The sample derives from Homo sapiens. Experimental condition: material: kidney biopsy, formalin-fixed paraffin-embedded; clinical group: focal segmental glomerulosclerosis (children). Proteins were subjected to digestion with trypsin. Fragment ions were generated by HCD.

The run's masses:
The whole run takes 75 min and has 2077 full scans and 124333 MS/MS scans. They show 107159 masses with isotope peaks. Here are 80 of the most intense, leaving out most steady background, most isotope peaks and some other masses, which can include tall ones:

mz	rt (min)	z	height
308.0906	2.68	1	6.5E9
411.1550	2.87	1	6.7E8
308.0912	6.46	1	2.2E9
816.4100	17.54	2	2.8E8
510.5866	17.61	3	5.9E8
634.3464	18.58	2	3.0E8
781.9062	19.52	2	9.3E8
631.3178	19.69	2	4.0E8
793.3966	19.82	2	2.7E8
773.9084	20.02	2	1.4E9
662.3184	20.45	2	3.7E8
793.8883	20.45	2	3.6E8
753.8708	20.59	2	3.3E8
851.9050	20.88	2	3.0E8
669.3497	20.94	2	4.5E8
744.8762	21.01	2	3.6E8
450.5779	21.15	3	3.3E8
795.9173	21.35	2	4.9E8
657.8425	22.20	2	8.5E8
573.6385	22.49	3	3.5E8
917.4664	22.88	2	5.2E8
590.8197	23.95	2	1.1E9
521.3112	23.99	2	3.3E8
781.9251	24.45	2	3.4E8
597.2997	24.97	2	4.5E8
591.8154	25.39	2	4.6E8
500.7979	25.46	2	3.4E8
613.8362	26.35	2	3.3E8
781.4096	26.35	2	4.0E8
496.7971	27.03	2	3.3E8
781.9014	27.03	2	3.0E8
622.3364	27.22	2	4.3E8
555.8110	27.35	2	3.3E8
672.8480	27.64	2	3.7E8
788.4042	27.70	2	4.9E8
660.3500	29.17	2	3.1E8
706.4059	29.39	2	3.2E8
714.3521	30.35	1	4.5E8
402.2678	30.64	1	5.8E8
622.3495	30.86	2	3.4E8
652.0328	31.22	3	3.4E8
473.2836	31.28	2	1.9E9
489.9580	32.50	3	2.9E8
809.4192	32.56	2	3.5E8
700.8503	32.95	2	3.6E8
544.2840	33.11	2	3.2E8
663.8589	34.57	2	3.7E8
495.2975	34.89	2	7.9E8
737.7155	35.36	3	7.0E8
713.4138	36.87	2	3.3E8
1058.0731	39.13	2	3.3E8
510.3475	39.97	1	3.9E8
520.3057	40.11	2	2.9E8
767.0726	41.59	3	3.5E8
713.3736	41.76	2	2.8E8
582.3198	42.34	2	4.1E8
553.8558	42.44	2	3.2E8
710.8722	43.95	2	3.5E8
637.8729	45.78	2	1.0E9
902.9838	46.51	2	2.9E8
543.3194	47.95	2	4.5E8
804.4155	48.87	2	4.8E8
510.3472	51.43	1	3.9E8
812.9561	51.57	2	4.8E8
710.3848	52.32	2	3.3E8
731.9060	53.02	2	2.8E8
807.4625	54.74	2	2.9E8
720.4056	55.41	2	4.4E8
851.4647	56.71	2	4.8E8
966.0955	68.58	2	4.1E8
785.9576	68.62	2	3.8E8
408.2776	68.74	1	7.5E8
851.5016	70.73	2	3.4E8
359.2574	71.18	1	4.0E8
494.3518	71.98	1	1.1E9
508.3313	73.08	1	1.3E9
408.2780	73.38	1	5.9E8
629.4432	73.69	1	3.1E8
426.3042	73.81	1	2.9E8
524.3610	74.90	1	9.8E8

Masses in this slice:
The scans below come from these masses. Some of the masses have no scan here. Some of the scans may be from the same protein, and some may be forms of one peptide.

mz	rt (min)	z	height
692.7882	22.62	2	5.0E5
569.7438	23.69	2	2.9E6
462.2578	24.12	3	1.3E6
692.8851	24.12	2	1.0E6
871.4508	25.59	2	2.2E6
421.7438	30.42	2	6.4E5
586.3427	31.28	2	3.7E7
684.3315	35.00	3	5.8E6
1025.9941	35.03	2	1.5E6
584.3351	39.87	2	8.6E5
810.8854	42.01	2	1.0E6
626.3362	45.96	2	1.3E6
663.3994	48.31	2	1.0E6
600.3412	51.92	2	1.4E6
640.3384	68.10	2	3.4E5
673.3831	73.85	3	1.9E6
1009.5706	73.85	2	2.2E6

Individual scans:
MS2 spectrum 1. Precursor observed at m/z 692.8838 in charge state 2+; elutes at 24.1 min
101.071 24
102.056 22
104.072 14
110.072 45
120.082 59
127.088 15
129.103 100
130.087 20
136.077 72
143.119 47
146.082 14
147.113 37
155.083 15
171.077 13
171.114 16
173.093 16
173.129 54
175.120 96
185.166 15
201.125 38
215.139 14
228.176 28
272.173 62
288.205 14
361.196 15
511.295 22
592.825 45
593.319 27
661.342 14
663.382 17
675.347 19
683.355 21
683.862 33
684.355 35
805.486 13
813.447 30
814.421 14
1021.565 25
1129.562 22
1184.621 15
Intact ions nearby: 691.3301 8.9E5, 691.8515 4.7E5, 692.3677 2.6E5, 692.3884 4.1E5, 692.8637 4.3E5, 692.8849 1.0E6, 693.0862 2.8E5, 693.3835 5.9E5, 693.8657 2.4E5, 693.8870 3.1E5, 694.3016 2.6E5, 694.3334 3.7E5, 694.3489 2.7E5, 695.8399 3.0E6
Sequences that fit:
1) SLYSEK(me)EVFIR, 85%
2) another sequence or form, 15%
Peak labels:
| m/z | ion |
|---|---|
| 175.120 | y1 |
| 288.205 | y2 |
| 663.382 | y5 |
| 805.486 | y6 |
| 1021.565 | y8 |
| 511.295 | y8(2+) |
| 1184.621 | y9 |
| 592.825 | y9(2+) |
| 201.125 | b2 |
| 173.129 | a2 |
| 683.862 | parent-H2O(2+) |
| 684.355 | parent-NH3(2+) |
| 102.056 | imm(E) |
| 120.082 | imm(F) |
| 136.077 | imm(Y) |

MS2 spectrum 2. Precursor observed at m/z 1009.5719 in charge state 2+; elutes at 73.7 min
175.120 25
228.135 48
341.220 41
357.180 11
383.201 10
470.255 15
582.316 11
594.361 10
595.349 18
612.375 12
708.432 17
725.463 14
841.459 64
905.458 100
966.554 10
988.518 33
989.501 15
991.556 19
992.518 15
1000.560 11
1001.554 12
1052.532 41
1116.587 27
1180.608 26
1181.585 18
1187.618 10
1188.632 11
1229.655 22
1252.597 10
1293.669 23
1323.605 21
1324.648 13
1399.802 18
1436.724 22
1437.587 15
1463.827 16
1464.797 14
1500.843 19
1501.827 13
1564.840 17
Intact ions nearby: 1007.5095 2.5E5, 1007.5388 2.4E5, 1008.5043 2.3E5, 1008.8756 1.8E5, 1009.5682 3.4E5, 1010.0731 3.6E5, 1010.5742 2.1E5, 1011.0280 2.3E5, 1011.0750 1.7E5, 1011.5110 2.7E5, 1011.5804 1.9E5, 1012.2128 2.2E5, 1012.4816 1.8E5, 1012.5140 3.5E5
Sequences that fit:
1) LNLLTGLLQFPPELM(ox)FR, 99%
Peak labels:
| m/z | ion |
|---|---|
| 175.120 | y1 |
| 582.316 | y4 |
| 905.458 | y7 |
| 1052.532 | y8 |
| 1293.669 | y10 |
| 1564.840 | y13 |
| 228.135 | b2 |
| 341.220 | b3 |
| 612.375 | b6 |
| 725.463 | b7 |
| 841.459 | y7-CH4SO |
| 1116.587 | y9-CH4SO |
| 594.361 | b6-H2O |
| 595.349 | b6-NH3 |
| 708.432 | b7-NH3 |
| 1000.560 | parent-H2O(2+) |

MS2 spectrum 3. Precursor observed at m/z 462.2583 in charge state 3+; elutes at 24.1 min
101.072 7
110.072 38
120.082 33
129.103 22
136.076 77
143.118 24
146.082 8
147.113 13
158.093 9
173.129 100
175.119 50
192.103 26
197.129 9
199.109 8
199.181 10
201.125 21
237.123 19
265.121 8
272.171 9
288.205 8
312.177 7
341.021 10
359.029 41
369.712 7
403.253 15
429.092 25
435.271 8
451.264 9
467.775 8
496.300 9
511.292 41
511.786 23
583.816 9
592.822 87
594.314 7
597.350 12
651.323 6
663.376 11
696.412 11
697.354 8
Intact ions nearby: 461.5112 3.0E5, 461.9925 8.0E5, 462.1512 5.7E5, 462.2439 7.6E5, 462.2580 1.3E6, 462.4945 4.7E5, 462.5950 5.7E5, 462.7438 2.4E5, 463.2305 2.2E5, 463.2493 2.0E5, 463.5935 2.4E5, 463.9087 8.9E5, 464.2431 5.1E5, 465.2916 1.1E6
The same neutral mass as scan 1, in a different charge state and at about the same time. Recurring here: that scan's b2, y1, y2, y8(2+) and y9(2+).
Sequences that fit:
1) SLYSEK(me)EVFIR, 80%
2) another sequence or form, 20%
Peak labels:
| m/z | ion |
|---|---|
| 175.119 | y1 |
| 288.205 | y2 |
| 435.271 | y3 |
| 403.253 | y6(2+) |
| 467.775 | y7(2+) |
| 511.292 | y8(2+) |
| 592.822 | y9(2+) |
| 201.125 | b2 |
| 158.093 | y1-NH3 |
| 583.816 | y9-H2O(2+) |
| 173.129 | a2 |
| 120.082 | imm(F) |
| 136.076 | imm(Y) |

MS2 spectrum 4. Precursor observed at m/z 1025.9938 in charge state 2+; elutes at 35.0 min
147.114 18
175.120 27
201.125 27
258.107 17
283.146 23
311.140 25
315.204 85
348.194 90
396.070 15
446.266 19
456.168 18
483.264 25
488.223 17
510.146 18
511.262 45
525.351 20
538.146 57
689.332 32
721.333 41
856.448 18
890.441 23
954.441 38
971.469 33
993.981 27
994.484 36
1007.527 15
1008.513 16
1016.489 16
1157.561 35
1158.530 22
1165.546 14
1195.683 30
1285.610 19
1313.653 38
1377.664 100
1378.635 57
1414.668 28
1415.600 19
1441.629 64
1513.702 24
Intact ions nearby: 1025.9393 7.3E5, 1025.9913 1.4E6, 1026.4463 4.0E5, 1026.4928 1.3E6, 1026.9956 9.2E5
Sequences that fit:
1) SIFYVPDM(ox)KPSM(ox)FDVSR, 90%
Peak labels:
| m/z | ion |
|---|---|
| 175.120 | y1 |
| 954.441 | y8 |
| 1441.629 | y12 |
| 721.333 | y12(2+) |
| 201.125 | b2 |
| 348.194 | b3 |
| 511.262 | b4 |
| 890.441 | y8-CH4SO |
| 1377.664 | y12-CH4SO |
| 689.332 | y12-CH4SO(2+) |
| 483.264 | a4 |
| 488.223 | PDM(ox)K internal |

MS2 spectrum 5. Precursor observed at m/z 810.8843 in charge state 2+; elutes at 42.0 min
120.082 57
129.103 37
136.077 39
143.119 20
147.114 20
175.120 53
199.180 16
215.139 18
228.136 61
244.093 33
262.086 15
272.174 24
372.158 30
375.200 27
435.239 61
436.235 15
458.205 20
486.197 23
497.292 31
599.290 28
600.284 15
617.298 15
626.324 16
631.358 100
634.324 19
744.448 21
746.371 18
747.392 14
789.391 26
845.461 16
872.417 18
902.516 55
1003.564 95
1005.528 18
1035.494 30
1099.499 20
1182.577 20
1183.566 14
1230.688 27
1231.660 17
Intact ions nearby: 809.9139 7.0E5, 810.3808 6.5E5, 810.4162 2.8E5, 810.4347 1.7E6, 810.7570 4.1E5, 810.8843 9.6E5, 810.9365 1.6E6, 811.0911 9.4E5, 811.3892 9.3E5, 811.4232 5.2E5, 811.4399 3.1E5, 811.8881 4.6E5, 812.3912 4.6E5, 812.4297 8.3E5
Sequences that fit:
1) INFFYM(ox)YEGPAPR, 99%
Peak labels:
| m/z | ion |
|---|---|
| 175.120 | y1 |
| 272.174 | y2 |
| 497.292 | y5 |
| 626.324 | y6 |
| 789.391 | y7 |
| 1099.499 | y9 |
| 228.136 | b2 |
| 375.200 | b3 |
| 1035.494 | y9-CH4SO |
| 120.082 | imm(F) |
| 136.077 | imm(Y) |
Further peaks fit a co-eluting peptide: ELM(ox)NLTGTIPVPYR [z=2] - y3 435.239, b5 617.298, y5 631.358, y6 744.448, y8 902.516, y9 1003.564, y11 1230.688

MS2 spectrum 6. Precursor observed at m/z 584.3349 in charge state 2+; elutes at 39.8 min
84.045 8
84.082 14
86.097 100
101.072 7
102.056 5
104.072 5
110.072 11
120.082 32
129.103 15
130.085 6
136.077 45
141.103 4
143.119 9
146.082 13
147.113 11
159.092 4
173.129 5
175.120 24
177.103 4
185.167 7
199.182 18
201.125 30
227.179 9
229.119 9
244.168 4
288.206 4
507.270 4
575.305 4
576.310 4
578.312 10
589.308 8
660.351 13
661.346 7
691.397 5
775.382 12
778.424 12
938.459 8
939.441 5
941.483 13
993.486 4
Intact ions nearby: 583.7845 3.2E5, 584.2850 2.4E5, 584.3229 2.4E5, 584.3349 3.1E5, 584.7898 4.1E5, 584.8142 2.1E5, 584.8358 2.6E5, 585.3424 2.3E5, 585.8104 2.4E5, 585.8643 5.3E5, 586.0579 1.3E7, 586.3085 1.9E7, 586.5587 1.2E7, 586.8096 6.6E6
Sequences that fit:
1) LLYSLAFNAR, 99%
Peak labels:
| m/z | ion |
|---|---|
| 175.120 | y1 |
| 507.270 | y4 |
| 578.312 | y5 |
| 691.397 | y6 |
| 778.424 | y7 |
| 941.483 | y8 |
| 227.179 | b2 |
| 199.182 | a2 |
| 173.129 | SL-CO internal |
| 201.125 | SL internal |
| 86.097 | imm(L/I) |
| 120.082 | imm(F) |
| 136.077 | imm(Y) |

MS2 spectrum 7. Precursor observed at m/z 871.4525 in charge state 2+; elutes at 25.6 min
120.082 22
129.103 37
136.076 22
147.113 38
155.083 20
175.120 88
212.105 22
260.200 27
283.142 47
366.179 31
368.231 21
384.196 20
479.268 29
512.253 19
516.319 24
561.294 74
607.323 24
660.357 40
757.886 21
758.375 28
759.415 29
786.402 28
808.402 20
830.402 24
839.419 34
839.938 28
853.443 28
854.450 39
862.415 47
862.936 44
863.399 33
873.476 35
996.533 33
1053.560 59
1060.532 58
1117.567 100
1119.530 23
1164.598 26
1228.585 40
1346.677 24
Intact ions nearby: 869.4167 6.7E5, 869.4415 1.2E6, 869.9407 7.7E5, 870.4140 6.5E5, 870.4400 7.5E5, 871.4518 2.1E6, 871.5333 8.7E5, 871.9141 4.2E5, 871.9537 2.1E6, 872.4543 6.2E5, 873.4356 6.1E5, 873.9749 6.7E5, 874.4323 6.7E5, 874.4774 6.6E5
Sequences that fit:
1) IGGPATQGP(ox)GMVVGDELK, 80%
2) IGGPATQGPGM(ox)VVGDELK, 15%
Localization is not certain.
Peak labels, assuming the first:
| m/z | ion |
|---|---|
| 147.113 | y1 |
| 260.200 | y2 |
| 561.294 | y5 |
| 660.357 | y6 |
| 759.415 | y7 |
| 1060.532 | y10 |
| 1117.567 | y11 |
| 1346.677 | y13 |
| 757.886 | y15(2+) |
| 786.402 | y16(2+) |
| 129.103 | y1-H2O |
| 1228.585 | y12-NH3 |
| 479.268 | b6-H2O |
| 607.323 | b7-H2O |
| 1164.598 | b13-NH3 |
| 862.936 | parent-NH3(2+) |
| 155.083 | GP internal |
| 212.105 | GGP internal |
| 283.142 | GGPA internal |

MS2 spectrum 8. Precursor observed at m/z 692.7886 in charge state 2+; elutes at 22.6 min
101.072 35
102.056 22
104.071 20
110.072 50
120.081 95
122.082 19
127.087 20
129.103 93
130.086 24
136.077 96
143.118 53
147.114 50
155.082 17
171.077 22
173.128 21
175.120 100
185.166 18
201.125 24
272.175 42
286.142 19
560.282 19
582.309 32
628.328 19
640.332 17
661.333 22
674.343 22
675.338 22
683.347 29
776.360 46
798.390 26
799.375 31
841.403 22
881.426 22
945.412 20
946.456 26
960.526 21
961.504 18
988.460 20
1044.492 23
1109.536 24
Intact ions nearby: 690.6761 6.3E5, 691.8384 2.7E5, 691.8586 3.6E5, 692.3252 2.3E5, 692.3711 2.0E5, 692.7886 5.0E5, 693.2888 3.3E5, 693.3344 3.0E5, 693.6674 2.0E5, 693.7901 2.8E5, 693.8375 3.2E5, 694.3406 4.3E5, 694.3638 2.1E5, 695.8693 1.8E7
Sequences that fit:
1) M(ox)EYM(ox)TDYFPR, 99%
Peak labels:
| m/z | ion |
|---|---|
| 175.120 | y1 |
| 272.175 | y2 |
| 582.309 | y4 |
| 798.390 | y6 |
| 945.412 | y7 |
| 881.426 | y7-CH4SO |
| 1044.492 | y8-CH4SO |
| 102.056 | imm(E) |
| 120.081 | imm(F) |
| 136.077 | imm(Y) |

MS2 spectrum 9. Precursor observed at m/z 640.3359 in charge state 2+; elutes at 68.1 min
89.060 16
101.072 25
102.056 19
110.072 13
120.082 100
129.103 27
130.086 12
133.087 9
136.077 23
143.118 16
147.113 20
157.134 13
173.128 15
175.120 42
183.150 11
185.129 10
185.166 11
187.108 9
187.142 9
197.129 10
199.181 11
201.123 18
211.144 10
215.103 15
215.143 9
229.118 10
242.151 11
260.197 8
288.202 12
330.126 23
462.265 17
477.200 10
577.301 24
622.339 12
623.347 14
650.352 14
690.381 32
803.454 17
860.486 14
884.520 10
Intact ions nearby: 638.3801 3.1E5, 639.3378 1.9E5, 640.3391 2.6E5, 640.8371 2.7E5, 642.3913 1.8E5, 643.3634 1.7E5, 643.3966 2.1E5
Sequences that fit:
1) (fo)-SVDFLLDSSLR, 85%
2) another sequence or form, 15%
Peak labels:
| m/z | ion |
|---|---|
| 175.120 | y1 |
| 288.202 | y2 |
| 462.265 | y4 |
| 577.301 | y5 |
| 690.381 | y6 |
| 803.454 | y7 |
| 215.103 | b2 |
| 330.126 | b3 |
| 477.200 | b4 |
| 187.108 | a2 |
| 173.128 | SL-CO internal |
| 201.123 | SL internal |
| 229.118 | LD internal |
| 120.082 | imm(F) |

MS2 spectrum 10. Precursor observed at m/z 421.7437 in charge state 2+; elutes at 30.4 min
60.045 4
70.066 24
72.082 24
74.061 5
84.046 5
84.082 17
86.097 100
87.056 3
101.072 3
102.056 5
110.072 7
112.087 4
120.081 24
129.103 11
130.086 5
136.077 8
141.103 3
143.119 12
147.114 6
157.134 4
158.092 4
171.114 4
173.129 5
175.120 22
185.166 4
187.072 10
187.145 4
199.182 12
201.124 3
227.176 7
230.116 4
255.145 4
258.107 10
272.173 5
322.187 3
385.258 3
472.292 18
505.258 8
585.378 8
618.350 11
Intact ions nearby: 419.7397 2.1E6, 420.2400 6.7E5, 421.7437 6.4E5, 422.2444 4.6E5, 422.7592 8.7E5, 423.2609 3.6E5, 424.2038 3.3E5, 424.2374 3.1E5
Sequences that fit:
1) EQLSIPR, 98%
Peak labels:
| m/z | ion |
|---|---|
| 175.120 | y1 |
| 272.173 | y2 |
| 385.258 | y3 |
| 472.292 | y4 |
| 585.378 | y5 |
| 258.107 | b2 |
| 158.092 | y1-NH3 |
| 255.145 | y2-NH3 |
| 102.056 | a1 |
| 230.116 | a2 |
| 173.129 | LS-CO internal |
| 201.124 | LS internal |
| 60.045 | imm(S) |
| 70.066 | imm(P) |
| 84.046 | imm(E-H2O) |
| 86.097 | imm(L/I) |
| 101.072 | imm(Q) |
| 112.087 | imm(R-NH3) |

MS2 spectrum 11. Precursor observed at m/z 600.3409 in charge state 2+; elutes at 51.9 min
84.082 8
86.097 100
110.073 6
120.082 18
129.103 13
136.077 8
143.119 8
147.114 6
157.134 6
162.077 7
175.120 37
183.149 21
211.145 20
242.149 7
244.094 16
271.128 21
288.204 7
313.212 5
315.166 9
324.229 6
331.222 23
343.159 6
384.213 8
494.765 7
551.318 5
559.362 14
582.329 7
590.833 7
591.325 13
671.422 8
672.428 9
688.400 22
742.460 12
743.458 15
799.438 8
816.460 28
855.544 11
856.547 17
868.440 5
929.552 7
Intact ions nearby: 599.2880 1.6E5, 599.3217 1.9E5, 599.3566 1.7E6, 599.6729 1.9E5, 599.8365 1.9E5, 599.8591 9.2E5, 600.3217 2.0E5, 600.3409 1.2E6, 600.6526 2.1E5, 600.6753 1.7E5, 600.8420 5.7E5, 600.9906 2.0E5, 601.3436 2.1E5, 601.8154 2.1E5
Sequences that fit:
1) (fo)-ELLQESALIR, 85%
2) another sequence or form, 15%
Peak labels:
| m/z | ion |
|---|---|
| 175.120 | y1 |
| 288.204 | y2 |
| 559.362 | y5 |
| 688.400 | y6 |
| 816.460 | y7 |
| 929.552 | y8 |
| 271.128 | b2 |
| 384.213 | b3 |
| 799.438 | y7-NH3 |
| 591.325 | parent-H2O(2+) |
| 242.149 | LQ internal |
| 86.097 | imm(L/I) |

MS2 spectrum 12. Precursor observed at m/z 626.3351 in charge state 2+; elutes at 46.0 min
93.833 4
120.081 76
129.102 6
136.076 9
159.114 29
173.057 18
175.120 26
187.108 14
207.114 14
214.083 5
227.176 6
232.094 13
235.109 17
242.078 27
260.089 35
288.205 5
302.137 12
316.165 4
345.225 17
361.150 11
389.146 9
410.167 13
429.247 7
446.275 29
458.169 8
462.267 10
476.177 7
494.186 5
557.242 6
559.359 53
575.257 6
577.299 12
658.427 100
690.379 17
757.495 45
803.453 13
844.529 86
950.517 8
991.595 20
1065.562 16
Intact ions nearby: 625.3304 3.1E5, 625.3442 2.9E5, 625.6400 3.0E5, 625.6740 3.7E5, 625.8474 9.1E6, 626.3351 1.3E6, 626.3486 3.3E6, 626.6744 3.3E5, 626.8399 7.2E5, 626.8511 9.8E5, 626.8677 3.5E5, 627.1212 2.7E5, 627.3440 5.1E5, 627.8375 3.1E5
Relative to scan 9, this peptide measures about 28.00 Da lighter. The peaks in common include that scan's y1, y2, y4, y5, y6 and y7. Shifted by that mass: that scan's b2 to 187.108.
Sequences that fit:
1) SVDFLLDSSLR, 90%
Peak labels:
| m/z | ion |
|---|---|
| 175.120 | y1 |
| 288.205 | y2 |
| 462.267 | y4 |
| 577.299 | y5 |
| 690.379 | y6 |
| 803.453 | y7 |
| 950.517 | y8 |
| 1065.562 | y9 |
| 187.108 | b2 |
| 302.137 | b3 |
| 159.114 | a2 |
| 120.081 | imm(F) |
Further peaks fit a co-eluting peptide: DGSFSVVITGLR [z=2] - b2 173.057, b3 260.089, y3 345.225, y4 446.275, b5 494.186, y5 559.359, y6 658.427, y7 757.495, y8 844.529, y9 991.595

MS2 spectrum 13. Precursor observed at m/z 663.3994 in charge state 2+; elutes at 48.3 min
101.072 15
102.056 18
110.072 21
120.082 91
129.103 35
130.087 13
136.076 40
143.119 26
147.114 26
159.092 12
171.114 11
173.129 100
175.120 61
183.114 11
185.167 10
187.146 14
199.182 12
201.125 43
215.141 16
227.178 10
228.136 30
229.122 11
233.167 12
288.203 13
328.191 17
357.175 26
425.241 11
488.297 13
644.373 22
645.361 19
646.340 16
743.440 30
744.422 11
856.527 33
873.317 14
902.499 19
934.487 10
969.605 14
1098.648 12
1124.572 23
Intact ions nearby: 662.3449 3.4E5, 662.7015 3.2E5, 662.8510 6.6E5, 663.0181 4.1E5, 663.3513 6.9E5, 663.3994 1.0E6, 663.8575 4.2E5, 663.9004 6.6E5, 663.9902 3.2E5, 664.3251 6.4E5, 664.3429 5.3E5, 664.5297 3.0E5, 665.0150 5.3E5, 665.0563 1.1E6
Sequences that fit:
1) LNELLVK(fo)ALER, 85%
2) another sequence or form, 15%
Peak labels:
| m/z | ion |
|---|---|
| 175.120 | y1 |
| 644.373 | y5 |
| 743.440 | y6 |
| 856.527 | y7 |
| 969.605 | y8 |
| 1098.648 | y9 |
| 228.136 | b2 |
| 357.175 | b3 |
| 102.056 | imm(E) |

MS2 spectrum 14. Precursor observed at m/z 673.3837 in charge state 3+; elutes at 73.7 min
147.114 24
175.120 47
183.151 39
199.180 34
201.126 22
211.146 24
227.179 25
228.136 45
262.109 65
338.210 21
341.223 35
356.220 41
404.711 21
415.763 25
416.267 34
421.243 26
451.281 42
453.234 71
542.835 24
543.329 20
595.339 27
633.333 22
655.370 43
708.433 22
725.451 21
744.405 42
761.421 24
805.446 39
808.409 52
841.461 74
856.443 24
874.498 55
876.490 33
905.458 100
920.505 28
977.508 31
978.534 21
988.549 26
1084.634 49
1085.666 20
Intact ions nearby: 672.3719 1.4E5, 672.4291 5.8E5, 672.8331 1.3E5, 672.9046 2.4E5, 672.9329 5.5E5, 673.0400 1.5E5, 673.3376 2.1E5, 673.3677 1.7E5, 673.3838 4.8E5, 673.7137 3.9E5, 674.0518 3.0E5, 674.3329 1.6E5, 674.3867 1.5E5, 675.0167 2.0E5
Same neutral mass as scan 2, in a different charge state and at about the same time. Recurring here: that scan's b2, b3, b7, y1 and y7.
Sequences that fit:
1) LNLLTGLLQFPPELM(ox)FR, 90%
Peak labels:
| m/z | ion |
|---|---|
| 175.120 | y1 |
| 808.409 | y6 |
| 404.711 | y6(2+) |
| 905.458 | y7 |
| 453.234 | y7(2+) |
| 228.136 | b2 |
| 341.223 | b3 |
| 725.451 | b7 |
| 744.405 | y6-CH4SO |
| 841.461 | y7-CH4SO |
| 595.339 | b6-NH3 |
| 708.433 | b7-NH3 |

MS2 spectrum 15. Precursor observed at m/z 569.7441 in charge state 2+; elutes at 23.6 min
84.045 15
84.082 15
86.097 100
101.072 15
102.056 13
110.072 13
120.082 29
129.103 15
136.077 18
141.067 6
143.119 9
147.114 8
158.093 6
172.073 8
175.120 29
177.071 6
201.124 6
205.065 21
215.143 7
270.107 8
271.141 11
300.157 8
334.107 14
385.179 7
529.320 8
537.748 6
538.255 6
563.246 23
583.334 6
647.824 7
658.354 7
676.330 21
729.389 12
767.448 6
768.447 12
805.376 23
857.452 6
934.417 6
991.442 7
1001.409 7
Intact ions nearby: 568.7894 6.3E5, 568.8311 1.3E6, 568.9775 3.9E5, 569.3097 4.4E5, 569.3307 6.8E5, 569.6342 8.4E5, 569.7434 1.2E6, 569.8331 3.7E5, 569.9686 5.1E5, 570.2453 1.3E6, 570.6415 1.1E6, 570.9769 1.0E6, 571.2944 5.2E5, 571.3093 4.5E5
Sequences that fit:
1) (cam)-M(ox)EEEDKER, 85%
2) another sequence or form, 15%
Peak labels:
| m/z | ion |
|---|---|
| 175.120 | y1 |
| 676.330 | y5 |
| 805.376 | y6 |
| 934.417 | y7 |
| 205.065 | b1 |
| 334.107 | b2 |
| 158.093 | y1-NH3 |
| 177.071 | a1 |
| 84.045 | imm(E-H2O) |
| 84.082 | imm(K-NH3) |
| 102.056 | imm(E) |

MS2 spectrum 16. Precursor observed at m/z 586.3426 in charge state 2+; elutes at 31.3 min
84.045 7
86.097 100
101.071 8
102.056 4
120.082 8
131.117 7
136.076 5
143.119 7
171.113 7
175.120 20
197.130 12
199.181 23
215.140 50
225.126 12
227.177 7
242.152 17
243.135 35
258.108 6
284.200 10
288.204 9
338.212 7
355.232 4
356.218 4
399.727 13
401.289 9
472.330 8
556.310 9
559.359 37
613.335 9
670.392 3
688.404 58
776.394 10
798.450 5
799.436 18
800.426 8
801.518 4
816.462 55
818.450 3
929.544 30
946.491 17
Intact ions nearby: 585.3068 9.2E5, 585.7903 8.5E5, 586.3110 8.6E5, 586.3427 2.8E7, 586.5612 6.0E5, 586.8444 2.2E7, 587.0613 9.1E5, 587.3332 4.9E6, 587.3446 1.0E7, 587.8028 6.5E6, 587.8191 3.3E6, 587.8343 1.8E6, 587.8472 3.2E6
Against scan 11, this peptide measures about 28.00 Da lighter. Recurring here: scan 11's y1, y2, y5, y6, y7 and y8. Shifted by that mass: that scan's b2 to 243.135, b3 to 356.218.
Sequences that fit:
1) ELLQESALIR, 99%
Peak labels:
| m/z | ion |
|---|---|
| 175.120 | y1 |
| 288.204 | y2 |
| 401.289 | y3 |
| 472.330 | y4 |
| 559.359 | y5 |
| 688.404 | y6 |
| 816.462 | y7 |
| 929.544 | y8 |
| 243.135 | b2 |
| 356.218 | b3 |
| 670.392 | y6-H2O |
| 798.450 | y7-H2O |
| 799.436 | y7-NH3 |
| 399.727 | y7-H2O(2+) |
| 225.126 | b2-H2O |
| 338.212 | b3-H2O |
| 102.056 | a1 |
| 215.140 | a2 |
| 199.181 | LL-CO internal |
| 227.177 | LL internal |
| 242.152 | LQ internal |
| 258.108 | QE internal |
| 84.045 | imm(E-H2O) |
| 86.097 | imm(L/I) |
| 101.071 | imm(Q) |

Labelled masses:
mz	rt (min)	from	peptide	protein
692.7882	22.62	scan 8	M(ox)EYM(ox)TDYFPR	ENPP3
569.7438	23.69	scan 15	(cam)-M(ox)EEEDKER	CALD1
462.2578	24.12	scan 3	SLYSEK(me)EVFIR (uncertain)	TRAP1, if the peptide is right
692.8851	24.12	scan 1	SLYSEK(me)EVFIR	TRAP1
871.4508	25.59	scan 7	IGGPATQGP(ox)GMVVGDELK (site uncertain)	SEC23A
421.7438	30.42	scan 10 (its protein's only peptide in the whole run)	EQLSIPR	MED27 (rests on one peptide)
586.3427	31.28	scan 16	ELLQESALIR	TRAP1
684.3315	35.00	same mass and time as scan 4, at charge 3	SIFYVPDM(ox)KPSM(ox)FDVSR	TRAP1
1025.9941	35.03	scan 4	SIFYVPDM(ox)KPSM(ox)FDVSR	TRAP1
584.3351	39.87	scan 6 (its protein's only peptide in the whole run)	LLYSLAFNAR	UBE3C (rests on one peptide)
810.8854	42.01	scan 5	INFFYM(ox)YEGPAPR	ENPP3
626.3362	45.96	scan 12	SVDFLLDSSLR	MTFP1
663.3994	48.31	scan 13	LNELLVK(fo)ALER	TRAP1
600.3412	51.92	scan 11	(fo)-ELLQESALIR	TRAP1
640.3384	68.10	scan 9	(fo)-SVDFLLDSSLR	MTFP1
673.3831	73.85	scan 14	LNLLTGLLQFPPELM(ox)FR	DHTKD1
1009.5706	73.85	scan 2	LNLLTGLLQFPPELM(ox)FR	DHTKD1

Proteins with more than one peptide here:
- Scans 1, 4, 11, 13 and 16: 4 peptides of Heat shock protein 75 kDa, mitochondrial (TRAP1, Q12931). These scans cover residues 104-114, 341-357, 403-412 and 693-703 of its 704 residues. Scan 3 may belong here too.
- Scans 5 and 8: 2 peptides of Ectonucleotide pyrophosphatase/phosphodiesterase family member 3 (ENPP3, O14638). These scans cover residues 383-405 of its 875 residues.